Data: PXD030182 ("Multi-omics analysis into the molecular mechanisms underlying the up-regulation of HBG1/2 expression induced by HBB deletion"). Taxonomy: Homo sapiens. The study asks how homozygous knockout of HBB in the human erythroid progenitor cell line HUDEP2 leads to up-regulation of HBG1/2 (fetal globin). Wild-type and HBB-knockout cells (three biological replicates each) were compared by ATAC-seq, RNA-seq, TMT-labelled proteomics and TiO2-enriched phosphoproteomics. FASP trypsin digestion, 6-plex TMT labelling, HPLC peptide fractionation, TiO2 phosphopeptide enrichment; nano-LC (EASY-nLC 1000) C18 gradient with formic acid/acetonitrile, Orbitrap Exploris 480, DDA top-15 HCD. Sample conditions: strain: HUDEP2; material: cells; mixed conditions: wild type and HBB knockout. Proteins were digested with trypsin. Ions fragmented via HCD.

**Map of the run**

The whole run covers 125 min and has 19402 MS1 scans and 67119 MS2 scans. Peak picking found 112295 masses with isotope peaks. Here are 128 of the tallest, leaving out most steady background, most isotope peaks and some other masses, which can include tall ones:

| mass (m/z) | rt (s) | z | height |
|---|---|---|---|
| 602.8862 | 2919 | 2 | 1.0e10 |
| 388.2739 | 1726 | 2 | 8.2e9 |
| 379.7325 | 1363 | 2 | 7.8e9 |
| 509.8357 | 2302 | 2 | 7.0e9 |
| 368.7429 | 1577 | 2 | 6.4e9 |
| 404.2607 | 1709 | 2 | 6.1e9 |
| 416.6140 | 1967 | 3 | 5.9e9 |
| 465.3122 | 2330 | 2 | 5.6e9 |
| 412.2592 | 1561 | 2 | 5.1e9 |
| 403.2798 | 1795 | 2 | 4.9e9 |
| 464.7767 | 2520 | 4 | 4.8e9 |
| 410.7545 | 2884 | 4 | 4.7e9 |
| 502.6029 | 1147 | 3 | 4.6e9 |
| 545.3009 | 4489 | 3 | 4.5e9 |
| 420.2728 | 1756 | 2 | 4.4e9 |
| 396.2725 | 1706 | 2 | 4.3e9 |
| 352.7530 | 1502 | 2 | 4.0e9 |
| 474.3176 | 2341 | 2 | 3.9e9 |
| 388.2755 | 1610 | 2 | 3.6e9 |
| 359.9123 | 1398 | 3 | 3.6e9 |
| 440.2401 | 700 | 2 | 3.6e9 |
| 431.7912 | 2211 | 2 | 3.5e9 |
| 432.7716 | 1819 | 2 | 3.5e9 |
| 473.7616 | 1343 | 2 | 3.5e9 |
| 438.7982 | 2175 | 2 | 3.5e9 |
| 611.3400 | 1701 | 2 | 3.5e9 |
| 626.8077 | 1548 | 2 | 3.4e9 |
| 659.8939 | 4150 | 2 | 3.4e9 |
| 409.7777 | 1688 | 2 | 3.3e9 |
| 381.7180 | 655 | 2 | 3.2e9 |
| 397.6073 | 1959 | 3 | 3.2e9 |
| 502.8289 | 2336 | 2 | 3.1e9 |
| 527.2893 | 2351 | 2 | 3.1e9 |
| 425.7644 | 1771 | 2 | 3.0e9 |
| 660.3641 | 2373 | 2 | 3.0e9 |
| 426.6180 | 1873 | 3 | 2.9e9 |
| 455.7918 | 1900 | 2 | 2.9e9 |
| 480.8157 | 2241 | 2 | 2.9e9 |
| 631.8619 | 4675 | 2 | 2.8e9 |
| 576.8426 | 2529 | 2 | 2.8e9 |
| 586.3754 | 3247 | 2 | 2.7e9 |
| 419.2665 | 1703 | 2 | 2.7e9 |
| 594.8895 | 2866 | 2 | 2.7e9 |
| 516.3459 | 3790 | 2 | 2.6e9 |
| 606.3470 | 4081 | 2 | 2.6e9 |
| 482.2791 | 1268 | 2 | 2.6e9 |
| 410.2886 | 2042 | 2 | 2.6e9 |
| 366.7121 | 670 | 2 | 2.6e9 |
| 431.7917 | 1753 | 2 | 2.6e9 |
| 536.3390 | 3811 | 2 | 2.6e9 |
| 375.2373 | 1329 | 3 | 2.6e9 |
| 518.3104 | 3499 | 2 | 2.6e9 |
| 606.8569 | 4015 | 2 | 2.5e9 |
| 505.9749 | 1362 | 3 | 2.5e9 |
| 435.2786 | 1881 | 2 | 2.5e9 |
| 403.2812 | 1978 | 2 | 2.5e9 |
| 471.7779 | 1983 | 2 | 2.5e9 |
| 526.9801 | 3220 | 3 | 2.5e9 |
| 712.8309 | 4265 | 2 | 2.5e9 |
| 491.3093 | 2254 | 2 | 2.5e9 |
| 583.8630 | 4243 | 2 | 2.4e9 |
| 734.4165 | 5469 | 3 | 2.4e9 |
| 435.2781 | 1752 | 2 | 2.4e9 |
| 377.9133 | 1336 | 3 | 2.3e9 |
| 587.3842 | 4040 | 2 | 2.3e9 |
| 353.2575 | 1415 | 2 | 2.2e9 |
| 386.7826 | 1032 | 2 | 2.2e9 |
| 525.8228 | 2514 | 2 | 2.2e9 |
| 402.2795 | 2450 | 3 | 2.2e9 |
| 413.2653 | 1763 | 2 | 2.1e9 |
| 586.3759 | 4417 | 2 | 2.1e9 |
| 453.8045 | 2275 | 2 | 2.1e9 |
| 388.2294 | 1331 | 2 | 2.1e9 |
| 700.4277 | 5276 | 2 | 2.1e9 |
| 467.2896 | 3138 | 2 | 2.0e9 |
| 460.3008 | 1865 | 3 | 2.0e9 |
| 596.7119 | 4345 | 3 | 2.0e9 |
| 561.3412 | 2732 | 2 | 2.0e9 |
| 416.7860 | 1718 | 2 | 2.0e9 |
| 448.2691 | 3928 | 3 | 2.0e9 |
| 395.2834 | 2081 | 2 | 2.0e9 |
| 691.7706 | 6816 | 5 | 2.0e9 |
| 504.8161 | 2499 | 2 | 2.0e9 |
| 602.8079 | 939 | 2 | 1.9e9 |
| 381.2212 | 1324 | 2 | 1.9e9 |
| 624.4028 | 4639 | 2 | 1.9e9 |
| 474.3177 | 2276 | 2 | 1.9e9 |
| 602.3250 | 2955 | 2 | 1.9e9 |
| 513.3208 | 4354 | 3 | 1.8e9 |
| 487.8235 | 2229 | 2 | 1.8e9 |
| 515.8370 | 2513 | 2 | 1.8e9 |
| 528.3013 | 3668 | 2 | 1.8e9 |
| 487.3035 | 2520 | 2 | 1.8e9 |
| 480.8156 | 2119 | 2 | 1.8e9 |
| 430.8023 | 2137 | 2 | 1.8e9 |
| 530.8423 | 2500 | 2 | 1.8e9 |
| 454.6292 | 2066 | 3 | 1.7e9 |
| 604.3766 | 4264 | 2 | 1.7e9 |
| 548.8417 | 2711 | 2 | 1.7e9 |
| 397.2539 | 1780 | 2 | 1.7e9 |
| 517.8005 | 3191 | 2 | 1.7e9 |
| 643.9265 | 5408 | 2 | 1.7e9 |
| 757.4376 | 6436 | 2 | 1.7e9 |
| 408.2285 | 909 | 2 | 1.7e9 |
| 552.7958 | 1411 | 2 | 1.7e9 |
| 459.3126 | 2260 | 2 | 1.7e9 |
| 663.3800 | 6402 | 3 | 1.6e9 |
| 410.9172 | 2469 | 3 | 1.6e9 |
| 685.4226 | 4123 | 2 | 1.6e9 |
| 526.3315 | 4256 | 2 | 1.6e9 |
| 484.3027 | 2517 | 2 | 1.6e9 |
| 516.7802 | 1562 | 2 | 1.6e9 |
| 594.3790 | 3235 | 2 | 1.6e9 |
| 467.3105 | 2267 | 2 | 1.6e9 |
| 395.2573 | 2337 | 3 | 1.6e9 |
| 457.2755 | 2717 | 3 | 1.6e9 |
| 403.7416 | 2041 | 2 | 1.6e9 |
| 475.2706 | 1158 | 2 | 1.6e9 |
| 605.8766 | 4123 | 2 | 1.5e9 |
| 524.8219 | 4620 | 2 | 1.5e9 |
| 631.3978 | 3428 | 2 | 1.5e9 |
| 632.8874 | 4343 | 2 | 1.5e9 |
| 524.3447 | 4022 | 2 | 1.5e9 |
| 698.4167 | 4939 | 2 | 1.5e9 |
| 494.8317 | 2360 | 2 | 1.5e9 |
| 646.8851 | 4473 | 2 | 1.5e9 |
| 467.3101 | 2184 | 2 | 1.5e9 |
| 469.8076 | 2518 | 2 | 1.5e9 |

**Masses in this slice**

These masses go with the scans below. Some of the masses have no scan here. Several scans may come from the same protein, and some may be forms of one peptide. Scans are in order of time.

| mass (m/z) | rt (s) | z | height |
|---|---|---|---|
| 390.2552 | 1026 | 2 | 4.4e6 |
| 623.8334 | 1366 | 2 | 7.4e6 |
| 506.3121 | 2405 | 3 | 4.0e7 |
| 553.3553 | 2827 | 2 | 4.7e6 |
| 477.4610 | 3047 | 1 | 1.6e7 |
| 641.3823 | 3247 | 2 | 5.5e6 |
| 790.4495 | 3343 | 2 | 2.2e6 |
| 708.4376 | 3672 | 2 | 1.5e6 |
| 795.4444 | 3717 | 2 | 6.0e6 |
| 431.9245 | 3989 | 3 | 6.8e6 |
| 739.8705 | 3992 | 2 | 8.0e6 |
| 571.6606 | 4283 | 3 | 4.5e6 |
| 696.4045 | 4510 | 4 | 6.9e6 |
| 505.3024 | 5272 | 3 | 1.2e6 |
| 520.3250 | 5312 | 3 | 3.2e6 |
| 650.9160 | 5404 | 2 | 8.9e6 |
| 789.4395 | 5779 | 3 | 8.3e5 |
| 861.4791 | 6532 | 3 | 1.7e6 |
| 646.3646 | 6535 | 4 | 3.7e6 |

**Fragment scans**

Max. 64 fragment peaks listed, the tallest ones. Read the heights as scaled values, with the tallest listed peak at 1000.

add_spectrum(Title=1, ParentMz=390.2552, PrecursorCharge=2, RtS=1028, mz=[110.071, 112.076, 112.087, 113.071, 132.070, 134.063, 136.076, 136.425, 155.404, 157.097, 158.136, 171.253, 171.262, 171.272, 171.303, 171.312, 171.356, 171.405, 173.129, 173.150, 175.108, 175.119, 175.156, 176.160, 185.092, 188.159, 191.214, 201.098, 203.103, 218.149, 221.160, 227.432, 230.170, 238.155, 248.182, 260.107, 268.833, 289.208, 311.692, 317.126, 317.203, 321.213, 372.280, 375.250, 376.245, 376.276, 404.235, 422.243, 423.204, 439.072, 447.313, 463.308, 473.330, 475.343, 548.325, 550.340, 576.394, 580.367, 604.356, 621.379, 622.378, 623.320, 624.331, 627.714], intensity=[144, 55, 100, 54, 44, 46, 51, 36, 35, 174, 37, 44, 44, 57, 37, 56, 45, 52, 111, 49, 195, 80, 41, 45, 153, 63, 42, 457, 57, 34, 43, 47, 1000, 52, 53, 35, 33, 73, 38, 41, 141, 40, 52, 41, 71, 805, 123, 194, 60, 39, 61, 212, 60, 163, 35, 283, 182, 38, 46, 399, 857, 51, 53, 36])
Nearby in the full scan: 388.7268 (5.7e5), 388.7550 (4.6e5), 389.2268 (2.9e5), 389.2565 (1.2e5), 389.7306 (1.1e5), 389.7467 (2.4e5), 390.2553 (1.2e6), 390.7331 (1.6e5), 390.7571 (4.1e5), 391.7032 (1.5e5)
Putative IDs: no reliable match

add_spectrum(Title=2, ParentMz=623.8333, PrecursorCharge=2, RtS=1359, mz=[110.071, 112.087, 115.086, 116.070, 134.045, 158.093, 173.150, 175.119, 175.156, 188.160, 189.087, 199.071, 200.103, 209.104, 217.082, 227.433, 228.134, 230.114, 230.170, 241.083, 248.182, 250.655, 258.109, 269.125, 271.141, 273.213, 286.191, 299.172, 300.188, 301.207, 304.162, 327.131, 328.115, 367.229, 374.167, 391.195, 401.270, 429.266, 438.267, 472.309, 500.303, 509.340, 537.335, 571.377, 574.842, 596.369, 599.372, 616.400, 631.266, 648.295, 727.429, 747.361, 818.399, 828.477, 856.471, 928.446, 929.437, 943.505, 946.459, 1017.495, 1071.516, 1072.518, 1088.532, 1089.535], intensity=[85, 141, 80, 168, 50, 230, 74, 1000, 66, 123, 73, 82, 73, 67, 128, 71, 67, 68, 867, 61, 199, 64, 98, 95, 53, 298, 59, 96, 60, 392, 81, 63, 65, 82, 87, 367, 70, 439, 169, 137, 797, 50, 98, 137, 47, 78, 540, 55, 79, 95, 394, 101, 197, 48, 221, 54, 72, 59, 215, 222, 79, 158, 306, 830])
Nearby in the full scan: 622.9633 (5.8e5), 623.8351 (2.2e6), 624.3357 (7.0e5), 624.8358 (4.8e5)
Putative IDs:
- [+229.1629]-AQAVQESER | 99%
Source protein: Pleckstrin homology-like domain family B member 1 (PHLDB1, Q86UU1)
Fragment ions:
175.119  y(1)
304.162  y(2)
391.195  y(3)
648.295  y(5)
747.361  y(6)
818.399  y(7)
946.459  y(8)
301.207  b(1)
429.266  b(2)
500.303  b(3)
599.372  b(4)
727.429  b(5)
856.471  b(6)
943.505  b(7)
158.093  y(1)-NH3
374.167  y(3)-NH3
631.266  y(5)-NH3
928.446  y(8)-H2O
929.437  y(8)-NH3
273.213  a(1)
401.270  a(2)
472.309  a(3)
571.377  a(4)
828.477  a(6)
189.087  internal ES-CO
199.071  internal ES-H2O
200.103  internal QA
217.082  internal ES
228.134  internal VQ
230.114  internal QE-CO
258.109  internal QE
299.172  internal QAV
112.087  imm R-NH3
230.170  tag ion

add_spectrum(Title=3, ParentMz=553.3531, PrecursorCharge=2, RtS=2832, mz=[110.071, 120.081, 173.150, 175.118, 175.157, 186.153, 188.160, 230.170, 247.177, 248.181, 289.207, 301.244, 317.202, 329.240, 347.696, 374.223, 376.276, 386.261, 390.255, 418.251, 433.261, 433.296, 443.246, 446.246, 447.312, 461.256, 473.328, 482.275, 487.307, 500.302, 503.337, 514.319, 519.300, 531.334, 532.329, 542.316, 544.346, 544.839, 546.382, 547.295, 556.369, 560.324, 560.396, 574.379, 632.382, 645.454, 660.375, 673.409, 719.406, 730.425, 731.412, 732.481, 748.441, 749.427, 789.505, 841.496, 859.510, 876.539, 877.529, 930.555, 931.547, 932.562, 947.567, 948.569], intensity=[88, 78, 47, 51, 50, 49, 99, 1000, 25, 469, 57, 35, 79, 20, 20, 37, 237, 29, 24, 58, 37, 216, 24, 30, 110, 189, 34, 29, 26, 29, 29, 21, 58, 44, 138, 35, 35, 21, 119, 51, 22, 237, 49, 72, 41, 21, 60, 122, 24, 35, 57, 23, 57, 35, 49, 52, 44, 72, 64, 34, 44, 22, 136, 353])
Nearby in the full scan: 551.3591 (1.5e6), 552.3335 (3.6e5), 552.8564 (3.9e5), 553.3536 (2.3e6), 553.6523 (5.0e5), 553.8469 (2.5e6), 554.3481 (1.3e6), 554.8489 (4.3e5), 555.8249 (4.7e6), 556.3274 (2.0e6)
Putative IDs:
- [+229.1629]-SGSVIGK[+229.1629] | 99%
Source protein: EF-hand calcium-binding domain-containing protein 4B (CRACR2A, Q9BSW2)
Fragment ions:
376.276  y(1)
433.296  y(2)
546.382  y(3)
645.454  y(4)
732.481  y(5)
789.505  y(6)
317.202  b(1)
374.223  b(2)
461.256  b(3)
560.324  b(4)
673.409  b(5)
730.425  b(6)
443.246  b(3)-H2O
542.316  b(4)-H2O
289.207  a(1)
433.261  a(3)
532.329  a(4)
544.346  precursor-H2O 2+
544.839  precursor-NH3 2+
230.170  tag ion

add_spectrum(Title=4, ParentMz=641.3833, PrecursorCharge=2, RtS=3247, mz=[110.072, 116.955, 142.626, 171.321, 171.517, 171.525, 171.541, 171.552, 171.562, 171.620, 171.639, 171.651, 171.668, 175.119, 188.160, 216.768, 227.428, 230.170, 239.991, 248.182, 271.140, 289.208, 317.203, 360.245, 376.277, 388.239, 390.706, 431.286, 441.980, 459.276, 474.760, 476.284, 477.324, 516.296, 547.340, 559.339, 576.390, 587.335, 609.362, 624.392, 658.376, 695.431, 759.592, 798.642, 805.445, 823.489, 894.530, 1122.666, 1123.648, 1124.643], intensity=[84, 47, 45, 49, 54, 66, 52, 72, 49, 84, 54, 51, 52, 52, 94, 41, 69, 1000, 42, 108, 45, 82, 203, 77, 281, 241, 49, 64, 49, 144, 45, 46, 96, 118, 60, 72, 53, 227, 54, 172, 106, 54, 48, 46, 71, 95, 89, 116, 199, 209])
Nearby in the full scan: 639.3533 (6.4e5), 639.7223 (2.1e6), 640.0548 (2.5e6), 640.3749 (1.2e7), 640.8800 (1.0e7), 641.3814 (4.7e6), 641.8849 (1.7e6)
Putative IDs:
- [+229.1629]-SAAGAAFTK[+229.1629] | 99%
Source protein: BPTF-associated chromatin complex component 1 (BACC1, Q8IXM2)
Fragment ions:
376.277  y(1)
477.324  y(2)
624.392  y(3)
695.431  y(4)
823.489  y(6)
894.530  y(7)
317.203  b(1)
388.239  b(2)
459.276  b(3)
516.296  b(4)
587.335  b(5)
658.376  b(6)
805.445  b(7)
289.208  a(1)
360.245  a(2)
431.286  a(3)
559.339  a(5)
271.140  internal AAGA
230.170  tag ion

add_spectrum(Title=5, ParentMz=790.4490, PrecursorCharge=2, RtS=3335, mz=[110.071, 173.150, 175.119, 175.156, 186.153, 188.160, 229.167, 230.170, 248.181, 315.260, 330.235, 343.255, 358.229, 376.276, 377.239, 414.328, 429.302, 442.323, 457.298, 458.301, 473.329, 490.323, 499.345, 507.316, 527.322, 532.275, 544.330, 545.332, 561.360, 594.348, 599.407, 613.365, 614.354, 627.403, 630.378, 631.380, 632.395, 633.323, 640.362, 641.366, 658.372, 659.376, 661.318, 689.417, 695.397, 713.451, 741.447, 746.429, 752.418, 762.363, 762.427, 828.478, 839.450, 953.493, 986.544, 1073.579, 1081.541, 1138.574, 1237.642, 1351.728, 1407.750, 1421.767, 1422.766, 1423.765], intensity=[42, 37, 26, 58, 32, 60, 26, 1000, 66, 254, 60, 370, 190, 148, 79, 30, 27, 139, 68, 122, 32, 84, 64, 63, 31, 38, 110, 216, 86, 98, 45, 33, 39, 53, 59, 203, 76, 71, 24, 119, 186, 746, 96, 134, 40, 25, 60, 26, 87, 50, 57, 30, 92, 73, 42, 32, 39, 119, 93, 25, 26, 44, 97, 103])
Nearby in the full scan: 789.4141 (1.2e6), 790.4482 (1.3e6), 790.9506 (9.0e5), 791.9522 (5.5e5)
Putative IDs:
- [+229.1629]-IVGQNSGTSMK[+229.1629] | 99%
Source protein: Threonine synthase-like 1 (THNSL1, Q8IYQ7)
Fragment ions:
376.276  y(1)
507.316  y(2)
594.348  y(3)
695.397  y(4)
752.418  y(5)
839.450  y(6)
953.493  y(7)
1138.574  y(9)
1237.642  y(10)
343.255  b(1)
442.323  b(2)
499.345  b(3)
627.403  b(4)
741.447  b(5)
828.478  b(6)
986.544  b(8)
1073.579  b(9)
532.275  y(8)-H2O 2+
315.260  a(1)
414.328  a(2)
599.407  a(4)
713.451  a(5)
230.170  tag ion

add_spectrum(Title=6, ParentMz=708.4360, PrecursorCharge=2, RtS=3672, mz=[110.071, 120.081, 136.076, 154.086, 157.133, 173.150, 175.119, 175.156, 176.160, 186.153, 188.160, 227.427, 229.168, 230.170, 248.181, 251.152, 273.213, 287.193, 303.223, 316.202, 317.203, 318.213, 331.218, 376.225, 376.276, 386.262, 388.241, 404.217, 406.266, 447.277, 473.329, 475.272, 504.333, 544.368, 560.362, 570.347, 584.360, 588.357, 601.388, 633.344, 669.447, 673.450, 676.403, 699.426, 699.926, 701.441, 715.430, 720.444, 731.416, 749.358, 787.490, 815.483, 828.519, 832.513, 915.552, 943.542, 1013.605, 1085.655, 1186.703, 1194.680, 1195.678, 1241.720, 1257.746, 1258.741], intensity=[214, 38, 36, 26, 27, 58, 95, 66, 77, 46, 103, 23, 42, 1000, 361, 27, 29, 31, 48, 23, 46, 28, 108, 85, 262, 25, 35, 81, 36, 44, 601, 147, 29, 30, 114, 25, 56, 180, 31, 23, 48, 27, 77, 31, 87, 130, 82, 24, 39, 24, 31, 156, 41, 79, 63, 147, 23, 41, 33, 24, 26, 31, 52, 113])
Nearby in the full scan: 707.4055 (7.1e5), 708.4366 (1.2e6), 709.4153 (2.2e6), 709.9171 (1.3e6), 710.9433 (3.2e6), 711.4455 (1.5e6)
Putative IDs:
- [+229.1629]-TGSLLNQPK[+229.1629] | 99%
Source protein: Claspin (CLSPN, Q9HAW4)
Fragment ions:
376.276  y(1)
473.329  y(2)
601.388  y(3)
715.430  y(4)
828.519  y(5)
1085.655  y(8)
331.218  b(1)
388.241  b(2)
475.272  b(3)
588.357  b(4)
701.441  b(5)
815.483  b(6)
943.542  b(7)
584.360  y(3)-NH3
570.347  b(4)-H2O
303.223  a(1)
447.277  a(3)
560.362  a(4)
673.450  a(5)
787.490  a(6)
915.552  a(7)
699.426  precursor-H2O 2+
699.926  precursor-NH3 2+
230.170  tag ion

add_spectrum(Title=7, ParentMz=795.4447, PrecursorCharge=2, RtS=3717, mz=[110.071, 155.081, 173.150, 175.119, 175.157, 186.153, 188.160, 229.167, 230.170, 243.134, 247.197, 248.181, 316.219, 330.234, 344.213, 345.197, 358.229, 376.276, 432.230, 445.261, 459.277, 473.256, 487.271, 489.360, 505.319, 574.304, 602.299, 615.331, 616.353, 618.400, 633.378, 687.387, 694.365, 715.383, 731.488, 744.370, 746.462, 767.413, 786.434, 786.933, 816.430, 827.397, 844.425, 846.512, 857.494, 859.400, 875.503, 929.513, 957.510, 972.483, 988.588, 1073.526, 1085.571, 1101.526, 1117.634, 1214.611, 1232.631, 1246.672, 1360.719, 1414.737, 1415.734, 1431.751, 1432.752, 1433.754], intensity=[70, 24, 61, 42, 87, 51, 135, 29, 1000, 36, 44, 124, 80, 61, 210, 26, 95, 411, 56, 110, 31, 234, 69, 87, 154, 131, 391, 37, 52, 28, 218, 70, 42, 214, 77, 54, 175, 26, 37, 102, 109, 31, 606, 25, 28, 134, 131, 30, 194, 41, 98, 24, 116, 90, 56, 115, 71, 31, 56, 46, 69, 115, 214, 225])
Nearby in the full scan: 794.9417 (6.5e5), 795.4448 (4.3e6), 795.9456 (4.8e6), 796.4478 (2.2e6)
Putative IDs:
- [+229.1629]-NEELEIQEK[+229.1629] | 99%
Source protein: Claspin (CLSPN, Q9HAW4)
Fragment ions:
376.276  y(1)
505.319  y(2)
633.378  y(3)
746.462  y(4)
875.503  y(5)
988.588  y(6)
1117.634  y(7)
1246.672  y(8)
344.213  b(1)
473.256  b(2)
602.299  b(3)
715.383  b(4)
844.425  b(5)
957.510  b(6)
1085.571  b(7)
1214.611  b(8)
616.353  y(3)-NH3
857.494  y(5)-H2O
615.331  y(8)-NH3 2+
827.397  b(5)-NH3
316.219  a(1)
445.261  a(2)
574.304  a(3)
687.387  a(4)
816.430  a(5)
929.513  a(6)
786.434  precursor-H2O 2+
786.933  precursor-NH3 2+
243.134  internal EL
230.170  tag ion

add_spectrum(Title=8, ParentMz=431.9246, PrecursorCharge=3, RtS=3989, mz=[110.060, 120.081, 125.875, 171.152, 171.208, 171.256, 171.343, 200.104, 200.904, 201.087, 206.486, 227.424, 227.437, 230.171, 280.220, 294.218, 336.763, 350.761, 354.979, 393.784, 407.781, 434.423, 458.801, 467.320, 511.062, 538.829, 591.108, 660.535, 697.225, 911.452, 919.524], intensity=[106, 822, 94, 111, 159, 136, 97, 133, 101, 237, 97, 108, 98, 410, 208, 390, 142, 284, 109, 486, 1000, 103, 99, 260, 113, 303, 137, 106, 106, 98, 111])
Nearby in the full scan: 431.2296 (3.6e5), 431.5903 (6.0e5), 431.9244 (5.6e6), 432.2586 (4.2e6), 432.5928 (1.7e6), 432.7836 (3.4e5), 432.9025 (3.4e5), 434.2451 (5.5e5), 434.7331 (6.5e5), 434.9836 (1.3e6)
Putative IDs:
- [+229.1629]-K[+229.1629]LNFDQA | 85%
Source protein: BPTF-associated chromatin complex component 1 (BACC1, Q8IXM2)
Fragment ions:
294.218  b(1) 2+
350.761  b(2) 2+
407.781  b(3) 2+
538.829  b(5) 2+
200.104  y(2)-H2O
201.087  y(2)-NH3
120.081  imm F
230.171  tag ion

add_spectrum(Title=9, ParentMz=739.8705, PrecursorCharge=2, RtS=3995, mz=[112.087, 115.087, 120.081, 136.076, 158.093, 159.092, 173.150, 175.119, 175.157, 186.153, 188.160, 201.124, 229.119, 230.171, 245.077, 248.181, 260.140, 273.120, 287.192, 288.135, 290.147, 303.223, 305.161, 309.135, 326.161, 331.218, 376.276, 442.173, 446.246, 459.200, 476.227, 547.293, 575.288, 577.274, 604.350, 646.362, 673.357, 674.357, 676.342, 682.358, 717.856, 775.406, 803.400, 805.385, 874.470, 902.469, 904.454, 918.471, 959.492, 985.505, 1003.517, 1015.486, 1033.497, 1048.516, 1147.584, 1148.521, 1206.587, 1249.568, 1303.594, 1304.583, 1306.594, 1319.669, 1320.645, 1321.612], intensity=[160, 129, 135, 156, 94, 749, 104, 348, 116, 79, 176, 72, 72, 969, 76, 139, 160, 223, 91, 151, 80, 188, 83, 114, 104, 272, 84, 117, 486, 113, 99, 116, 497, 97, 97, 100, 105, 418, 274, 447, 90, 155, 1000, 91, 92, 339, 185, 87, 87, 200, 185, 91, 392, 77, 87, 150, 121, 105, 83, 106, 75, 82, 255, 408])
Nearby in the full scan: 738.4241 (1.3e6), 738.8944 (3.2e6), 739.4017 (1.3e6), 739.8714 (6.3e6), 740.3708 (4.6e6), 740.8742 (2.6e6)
Putative IDs:
- [+229.1629]-TDEVEVTWRD | 99%
Source protein: tRNA N6-adenosine threonylcarbamoyltransferase (OSGEP, Q9NPF4)
Fragment ions:
290.147  y(2)
476.227  y(3)
577.274  y(4)
676.342  y(5)
805.385  y(6)
904.454  y(7)
1033.497  y(8)
1148.521  y(9)
331.218  b(1)
446.246  b(2)
575.288  b(3)
674.357  b(4)
803.400  b(5)
902.469  b(6)
1003.517  b(7)
673.357  b(9) 2+
273.120  y(2)-NH3
459.200  y(3)-NH3
1015.486  y(8)-H2O
985.505  b(7)-H2O
303.223  a(1)
547.293  a(3)
646.362  a(4)
775.406  a(5)
874.470  a(6)
201.124  internal VT
229.119  internal EV
245.077  internal DE
260.140  internal TW-CO
288.135  internal TW
112.087  imm R-NH3
159.092  imm W
230.171  tag ion

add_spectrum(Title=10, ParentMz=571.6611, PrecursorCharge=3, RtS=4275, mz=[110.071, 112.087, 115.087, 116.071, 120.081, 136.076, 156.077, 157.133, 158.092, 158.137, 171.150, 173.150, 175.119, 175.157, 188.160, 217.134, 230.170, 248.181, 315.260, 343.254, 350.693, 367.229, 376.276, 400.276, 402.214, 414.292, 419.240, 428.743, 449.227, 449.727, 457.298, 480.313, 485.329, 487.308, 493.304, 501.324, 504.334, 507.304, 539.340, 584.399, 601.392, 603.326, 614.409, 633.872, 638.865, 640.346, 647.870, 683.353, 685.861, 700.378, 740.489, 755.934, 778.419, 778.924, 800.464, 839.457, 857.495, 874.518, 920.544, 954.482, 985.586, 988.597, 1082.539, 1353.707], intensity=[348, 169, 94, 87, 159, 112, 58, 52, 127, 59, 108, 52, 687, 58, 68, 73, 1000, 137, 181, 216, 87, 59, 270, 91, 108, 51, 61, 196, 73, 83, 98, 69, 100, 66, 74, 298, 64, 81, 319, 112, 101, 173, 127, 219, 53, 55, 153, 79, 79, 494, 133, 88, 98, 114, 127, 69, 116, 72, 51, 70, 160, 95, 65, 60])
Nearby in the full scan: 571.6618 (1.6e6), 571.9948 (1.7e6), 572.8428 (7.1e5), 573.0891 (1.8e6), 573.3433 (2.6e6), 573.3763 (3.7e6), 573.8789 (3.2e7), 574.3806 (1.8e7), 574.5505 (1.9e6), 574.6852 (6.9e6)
Putative IDs:
- [+229.1629]-IGTLQDRPPSPFR | 99%
Source protein: Pleckstrin homology-like domain family B member 1 (PHLDB1, Q86UU1)
Fragment ions:
175.119  y(1)
419.240  y(3)
603.326  y(5)
700.378  y(6)
350.693  y(6) 2+
428.743  y(7) 2+
685.861  y(12) 2+
343.254  b(1)
400.276  b(2)
501.324  b(3)
614.409  b(4)
857.495  b(6)
507.304  b(7) 2+
647.870  b(10) 2+
158.092  y(1)-NH3
402.214  y(3)-NH3
683.353  y(6)-NH3
839.457  y(7)-NH3
954.482  y(8)-NH3
1082.539  y(9)-NH3
638.865  b(10)-H2O 2+
315.260  a(1)
112.087  imm R-NH3
120.081  imm F
230.170  tag ion

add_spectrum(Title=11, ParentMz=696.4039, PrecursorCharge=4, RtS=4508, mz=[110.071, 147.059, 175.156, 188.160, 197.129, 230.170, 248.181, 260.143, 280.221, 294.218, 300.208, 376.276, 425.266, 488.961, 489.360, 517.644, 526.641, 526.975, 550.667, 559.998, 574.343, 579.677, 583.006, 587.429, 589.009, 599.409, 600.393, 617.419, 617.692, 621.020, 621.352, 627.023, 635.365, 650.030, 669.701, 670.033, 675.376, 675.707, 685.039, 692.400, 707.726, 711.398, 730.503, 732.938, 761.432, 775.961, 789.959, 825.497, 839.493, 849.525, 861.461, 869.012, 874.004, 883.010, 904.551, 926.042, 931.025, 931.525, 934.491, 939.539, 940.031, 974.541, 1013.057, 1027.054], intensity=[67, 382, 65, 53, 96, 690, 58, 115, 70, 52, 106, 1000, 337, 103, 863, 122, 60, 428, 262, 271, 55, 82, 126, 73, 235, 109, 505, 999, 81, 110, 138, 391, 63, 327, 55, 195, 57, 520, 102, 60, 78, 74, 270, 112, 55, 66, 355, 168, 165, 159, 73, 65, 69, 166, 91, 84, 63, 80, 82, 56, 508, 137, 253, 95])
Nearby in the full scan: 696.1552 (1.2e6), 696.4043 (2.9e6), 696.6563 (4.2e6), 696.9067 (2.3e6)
Putative IDs:
- [+229.1629]-K[+229.1629]FDEK[+229.1629]ENVSNC[+71.0371]IQLK[+229.1629] | 90%
Source protein: Malignant T-cell-amplified sequence 1 (MCTS1, Q9ULC4)
Fragment ions:
376.276  y(1)
489.360  y(2)
617.419  y(3)
730.503  y(4)
904.551  y(5)
587.429  b(1)
294.218  b(1) 2+
849.525  b(3)
425.266  b(3) 2+
732.938  b(6) 2+
488.961  b(6) 3+
789.959  b(7) 2+
526.975  b(7) 3+
839.493  b(8) 2+
559.998  b(8) 3+
883.010  b(9) 2+
589.009  b(9) 3+
940.031  b(10) 2+
627.023  b(10) 3+
1027.054  b(11) 2+
685.039  b(11) 3+
599.409  y(3)-H2O
600.393  y(3)-NH3
874.004  b(9)-H2O 2+
931.025  b(10)-H2O 2+
931.525  b(10)-NH3 2+
230.170  tag ion

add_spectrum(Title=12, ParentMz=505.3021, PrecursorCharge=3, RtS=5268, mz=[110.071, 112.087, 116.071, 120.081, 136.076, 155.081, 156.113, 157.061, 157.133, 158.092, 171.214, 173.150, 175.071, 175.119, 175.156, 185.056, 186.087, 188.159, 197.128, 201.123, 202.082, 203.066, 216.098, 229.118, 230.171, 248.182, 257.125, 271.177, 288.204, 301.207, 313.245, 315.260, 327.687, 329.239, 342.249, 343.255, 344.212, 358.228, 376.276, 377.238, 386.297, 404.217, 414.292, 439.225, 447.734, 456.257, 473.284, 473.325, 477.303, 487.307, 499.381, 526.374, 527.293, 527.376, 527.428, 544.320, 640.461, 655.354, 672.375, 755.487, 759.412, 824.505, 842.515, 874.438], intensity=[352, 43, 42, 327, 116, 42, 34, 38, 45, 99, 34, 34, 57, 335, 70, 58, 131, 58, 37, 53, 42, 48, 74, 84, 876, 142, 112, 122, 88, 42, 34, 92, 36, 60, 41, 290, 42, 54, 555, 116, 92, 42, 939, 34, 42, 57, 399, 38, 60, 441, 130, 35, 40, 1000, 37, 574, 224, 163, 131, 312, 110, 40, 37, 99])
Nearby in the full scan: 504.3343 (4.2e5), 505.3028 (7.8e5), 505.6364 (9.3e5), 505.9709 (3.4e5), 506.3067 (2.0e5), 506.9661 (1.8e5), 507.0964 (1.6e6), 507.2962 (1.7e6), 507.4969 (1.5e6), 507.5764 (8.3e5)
Putative IDs:
- [+229.1629]-LAILDSQAGQIR | 99%
Source protein: Pleckstrin homology-like domain family B member 1 (PHLDB1, Q86UU1)
Fragment ions:
175.119  y(1)
288.204  y(2)
473.284  y(4)
544.320  y(5)
672.375  y(6)
759.412  y(7)
874.438  y(8)
343.255  b(1)
414.292  b(2)
527.376  b(3)
640.461  b(4)
755.487  b(5)
842.515  b(6)
158.092  y(1)-NH3
271.177  y(2)-NH3
456.257  y(4)-NH3
527.293  y(5)-NH3
655.354  y(6)-NH3
824.505  b(6)-H2O
315.260  a(1)
386.297  a(2)
499.381  a(3)
175.071  internal DS-CO
185.056  internal DS-H2O
186.087  internal GQ
201.123  internal LD-CO
203.066  internal DS
216.098  internal SQ
229.118  internal LD
257.125  internal QAG
112.087  imm R-NH3
230.171  tag ion

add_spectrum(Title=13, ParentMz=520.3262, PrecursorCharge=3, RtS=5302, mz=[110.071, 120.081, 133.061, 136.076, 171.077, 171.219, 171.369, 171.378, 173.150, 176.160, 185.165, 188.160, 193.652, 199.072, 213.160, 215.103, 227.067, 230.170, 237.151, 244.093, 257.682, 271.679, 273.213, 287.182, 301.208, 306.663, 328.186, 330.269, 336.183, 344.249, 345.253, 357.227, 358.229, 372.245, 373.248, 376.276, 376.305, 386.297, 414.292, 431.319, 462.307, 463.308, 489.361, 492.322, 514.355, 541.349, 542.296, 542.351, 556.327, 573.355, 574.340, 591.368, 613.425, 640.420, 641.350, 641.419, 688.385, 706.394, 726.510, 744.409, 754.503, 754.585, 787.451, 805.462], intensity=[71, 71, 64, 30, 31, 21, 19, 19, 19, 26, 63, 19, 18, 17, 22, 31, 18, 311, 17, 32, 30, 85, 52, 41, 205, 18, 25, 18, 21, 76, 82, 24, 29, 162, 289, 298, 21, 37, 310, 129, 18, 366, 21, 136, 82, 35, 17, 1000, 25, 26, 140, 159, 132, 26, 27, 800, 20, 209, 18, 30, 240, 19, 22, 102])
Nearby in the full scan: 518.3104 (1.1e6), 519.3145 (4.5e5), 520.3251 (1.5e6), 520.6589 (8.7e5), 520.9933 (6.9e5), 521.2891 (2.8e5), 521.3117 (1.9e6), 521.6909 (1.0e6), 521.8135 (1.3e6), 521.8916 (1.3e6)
Putative IDs:
- [+229.1629]-ALQVLVDQSK[+229.1629] | 99%
Source protein: Vam6/Vps39-like protein (VPS39, Q96JC1)
Fragment ions:
376.276  y(1)
463.308  y(2)
591.368  y(3)
706.394  y(4)
805.462  y(5)
301.208  b(1)
414.292  b(2)
542.351  b(3)
641.419  b(4)
754.503  b(5)
573.355  y(3)-H2O
574.340  y(3)-NH3
287.182  y(3)-H2O 2+
688.385  y(4)-H2O
787.451  y(5)-H2O
273.213  a(1)
386.297  a(2)
514.355  a(3)
613.425  a(4)
726.510  a(5)
185.165  internal VL-CO
213.160  internal VL
215.103  internal VD
244.093  internal DQ
328.186  internal LVD
230.170  tag ion

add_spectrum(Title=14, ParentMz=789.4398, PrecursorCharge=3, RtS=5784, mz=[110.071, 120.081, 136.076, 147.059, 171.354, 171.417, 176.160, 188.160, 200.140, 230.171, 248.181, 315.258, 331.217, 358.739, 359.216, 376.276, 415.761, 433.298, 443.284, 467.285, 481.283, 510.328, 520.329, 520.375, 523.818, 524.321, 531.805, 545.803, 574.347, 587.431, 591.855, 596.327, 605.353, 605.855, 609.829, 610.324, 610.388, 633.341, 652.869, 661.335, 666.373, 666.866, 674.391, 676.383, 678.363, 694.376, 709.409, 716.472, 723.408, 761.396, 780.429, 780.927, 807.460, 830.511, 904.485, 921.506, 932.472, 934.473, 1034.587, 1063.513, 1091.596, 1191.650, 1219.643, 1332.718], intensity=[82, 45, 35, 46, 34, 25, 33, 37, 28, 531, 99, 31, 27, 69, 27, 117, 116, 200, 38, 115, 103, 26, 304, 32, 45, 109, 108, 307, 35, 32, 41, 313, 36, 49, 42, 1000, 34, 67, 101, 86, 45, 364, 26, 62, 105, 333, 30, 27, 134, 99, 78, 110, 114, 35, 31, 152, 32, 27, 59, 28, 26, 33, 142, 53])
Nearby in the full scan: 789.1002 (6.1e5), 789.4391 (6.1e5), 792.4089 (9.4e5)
Putative IDs:
- [+229.1629]-K[+229.1629]ENMEELLNLC[+71.0371]SGK[+229.1629] | 90%
Source protein: Claspin (CLSPN, Q9HAW4)
Fragment ions:
376.276  y(1)
433.298  y(2)
520.329  y(3)
694.376  y(4)
807.460  y(5)
921.506  y(6)
1034.587  y(7)
587.431  b(1)
716.472  b(2)
358.739  b(2) 2+
830.511  b(3)
415.761  b(3) 2+
481.283  b(4) 2+
545.803  b(5) 2+
1219.643  b(6)
610.324  b(6) 2+
1332.718  b(7)
666.866  b(7) 2+
723.408  b(8) 2+
780.429  b(9) 2+
904.485  y(6)-NH3
1191.650  a(6)
230.171  tag ion
780.927  b(9) 2+ M+1

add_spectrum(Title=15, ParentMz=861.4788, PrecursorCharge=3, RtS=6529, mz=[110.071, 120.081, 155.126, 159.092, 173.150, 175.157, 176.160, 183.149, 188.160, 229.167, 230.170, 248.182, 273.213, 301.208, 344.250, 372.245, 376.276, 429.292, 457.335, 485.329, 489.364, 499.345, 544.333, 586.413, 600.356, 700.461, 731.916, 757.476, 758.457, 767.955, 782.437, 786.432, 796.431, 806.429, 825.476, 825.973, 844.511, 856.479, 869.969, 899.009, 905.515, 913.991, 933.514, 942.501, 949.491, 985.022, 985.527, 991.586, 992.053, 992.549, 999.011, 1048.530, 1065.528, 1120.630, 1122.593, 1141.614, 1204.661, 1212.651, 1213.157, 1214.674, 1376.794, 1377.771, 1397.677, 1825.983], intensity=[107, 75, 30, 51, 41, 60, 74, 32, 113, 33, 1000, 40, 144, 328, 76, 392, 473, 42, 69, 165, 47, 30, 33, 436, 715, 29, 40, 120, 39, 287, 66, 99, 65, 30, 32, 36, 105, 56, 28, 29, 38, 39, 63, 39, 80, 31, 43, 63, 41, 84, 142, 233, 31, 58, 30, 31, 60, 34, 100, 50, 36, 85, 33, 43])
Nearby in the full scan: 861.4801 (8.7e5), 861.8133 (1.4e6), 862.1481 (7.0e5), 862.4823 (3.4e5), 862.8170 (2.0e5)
Putative IDs:
- [+229.1629]-AAIDWFDGK[+229.1629]EFSGNPIK[+229.1629] | 99%
Source protein: RNA-binding protein FUS (FUS, P35637)
Fragment ions:
376.276  y(1)
489.364  y(2)
586.413  y(3)
700.461  y(4)
757.476  y(5)
844.511  y(6)
991.586  y(7)
1120.630  y(8)
767.955  y(10) 2+
825.476  y(11) 2+
899.009  y(12) 2+
992.053  y(13) 2+
1141.614  y(16) 2+
301.208  b(1)
372.245  b(2)
485.329  b(3)
600.356  b(4)
786.432  b(5)
933.514  b(6)
1048.530  b(7)
731.916  b(9) 2+
796.431  b(10) 2+
869.969  b(11) 2+
1825.983  b(12)
999.011  b(14) 2+
273.213  a(1)
344.250  a(2)
457.335  a(3)
905.515  a(6)
544.333  internal GK[+229.1629]E
120.081  imm F
159.092  imm W
230.170  tag ion
825.973  y(11) 2+ M+1
992.549  y(13) 2+ M+1

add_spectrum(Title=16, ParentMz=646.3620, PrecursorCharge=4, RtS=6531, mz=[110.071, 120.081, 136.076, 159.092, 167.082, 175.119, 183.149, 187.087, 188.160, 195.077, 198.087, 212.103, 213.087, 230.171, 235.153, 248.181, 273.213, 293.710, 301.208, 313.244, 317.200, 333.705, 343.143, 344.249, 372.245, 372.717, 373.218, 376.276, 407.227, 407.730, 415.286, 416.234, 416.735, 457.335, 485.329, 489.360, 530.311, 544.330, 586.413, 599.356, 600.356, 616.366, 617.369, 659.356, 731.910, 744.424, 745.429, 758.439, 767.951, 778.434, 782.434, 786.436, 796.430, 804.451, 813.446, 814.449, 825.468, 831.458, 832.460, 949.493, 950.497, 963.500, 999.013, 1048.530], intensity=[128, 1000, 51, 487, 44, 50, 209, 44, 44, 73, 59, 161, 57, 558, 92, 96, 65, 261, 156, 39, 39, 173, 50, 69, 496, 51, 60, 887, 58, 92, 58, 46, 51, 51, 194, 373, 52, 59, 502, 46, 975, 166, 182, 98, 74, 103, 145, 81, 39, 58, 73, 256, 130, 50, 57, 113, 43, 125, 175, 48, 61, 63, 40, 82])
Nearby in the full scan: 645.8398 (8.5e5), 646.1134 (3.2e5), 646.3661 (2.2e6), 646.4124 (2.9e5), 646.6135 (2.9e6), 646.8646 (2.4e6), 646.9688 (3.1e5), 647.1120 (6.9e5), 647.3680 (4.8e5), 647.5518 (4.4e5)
Same neutral mass as scan 15, at another charge and at about the same time. Recurring here: scan 15's b(9) 2+, b(10) 2+, b(14) 2+, y(1), y(2), y(3), y(10) 2+ and y(11) 2+.
Putative IDs:
- [+229.1629]-AAIDWFDGK[+229.1629]EFSGNPIK[+229.1629] | 99%
Source protein: RNA-binding protein FUS (FUS, P35637)
Fragment ions:
376.276  y(1)
489.360  y(2)
586.413  y(3)
293.710  y(3) 2+
767.951  y(10) 2+
825.468  y(11) 2+
301.208  b(1)
372.245  b(2)
485.329  b(3)
600.356  b(4)
786.436  b(5)
1048.530  b(7)
731.910  b(9) 2+
796.430  b(10) 2+
999.013  b(14) 2+
273.213  a(1)
344.249  a(2)
457.335  a(3)
758.439  a(5)
212.103  internal NP
415.286  internal GK[+229.1629]
530.311  internal DGK[+229.1629]
544.330  internal GK[+229.1629]E
659.356  internal DGK[+229.1629]E
120.081  imm F
159.092  imm W
230.171  tag ion

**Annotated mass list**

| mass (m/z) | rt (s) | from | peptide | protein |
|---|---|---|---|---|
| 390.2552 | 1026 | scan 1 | unlabelled | - |
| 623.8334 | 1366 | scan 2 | [+229.1629]-AQAVQESER | PHLDB1 |
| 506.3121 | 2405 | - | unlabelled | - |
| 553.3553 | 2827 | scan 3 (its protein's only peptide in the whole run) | [+229.1629]-SGSVIGK[+229.1629] | CRACR2A (rests on one peptide) |
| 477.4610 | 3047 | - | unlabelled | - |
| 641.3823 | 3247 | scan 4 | [+229.1629]-SAAGAAFTK[+229.1629] | BACC1 |
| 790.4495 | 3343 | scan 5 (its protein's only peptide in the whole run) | [+229.1629]-IVGQNSGTSMK[+229.1629] | THNSL1 (rests on one peptide) |
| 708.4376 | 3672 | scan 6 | [+229.1629]-TGSLLNQPK[+229.1629] | CLSPN |
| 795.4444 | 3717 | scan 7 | [+229.1629]-NEELEIQEK[+229.1629] | CLSPN |
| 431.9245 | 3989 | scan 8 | [+229.1629]-K[+229.1629]LNFDQA | BACC1 |
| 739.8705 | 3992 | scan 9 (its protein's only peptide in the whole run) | [+229.1629]-TDEVEVTWRD | OSGEP (rests on one peptide) |
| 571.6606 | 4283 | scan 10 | [+229.1629]-IGTLQDRPPSPFR | PHLDB1 |
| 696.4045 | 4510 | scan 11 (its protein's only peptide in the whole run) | [+229.1629]-K[+229.1629]FDEK[+229.1629]ENVSNC[+71.0371]IQLK[+229.1629] | MCTS1 (rests on one peptide) |
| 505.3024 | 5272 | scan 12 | [+229.1629]-LAILDSQAGQIR | PHLDB1 |
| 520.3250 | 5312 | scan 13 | [+229.1629]-ALQVLVDQSK[+229.1629] | VPS39 |
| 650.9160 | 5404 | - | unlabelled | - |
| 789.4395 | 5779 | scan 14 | [+229.1629]-K[+229.1629]ENMEELLNLC[+71.0371]SGK[+229.1629] | CLSPN |
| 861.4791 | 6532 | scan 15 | [+229.1629]-AAIDWFDGK[+229.1629]EFSGNPIK[+229.1629] | FUS |
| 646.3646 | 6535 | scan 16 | [+229.1629]-AAIDWFDGK[+229.1629]EFSGNPIK[+229.1629] | FUS |

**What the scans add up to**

- Scans 2, 10 and 12: 3 peptides of Pleckstrin homology-like domain family B member 1 (PHLDB1, Q86UU1). These scans cover residues 395-407 and 848-868 of its 1377 residues.
- Scans 4 and 8: 2 peptides of BPTF-associated chromatin complex component 1 (BACC1, Q8IXM2). These scans cover residues 13-21 and 166-172 of its 172 residues.
- Scans 6, 7 and 14: 3 peptides of Claspin (CLSPN, Q9HAW4). These scans cover residues 404-412, 934-947 and 1252-1260 of its 1339 residues.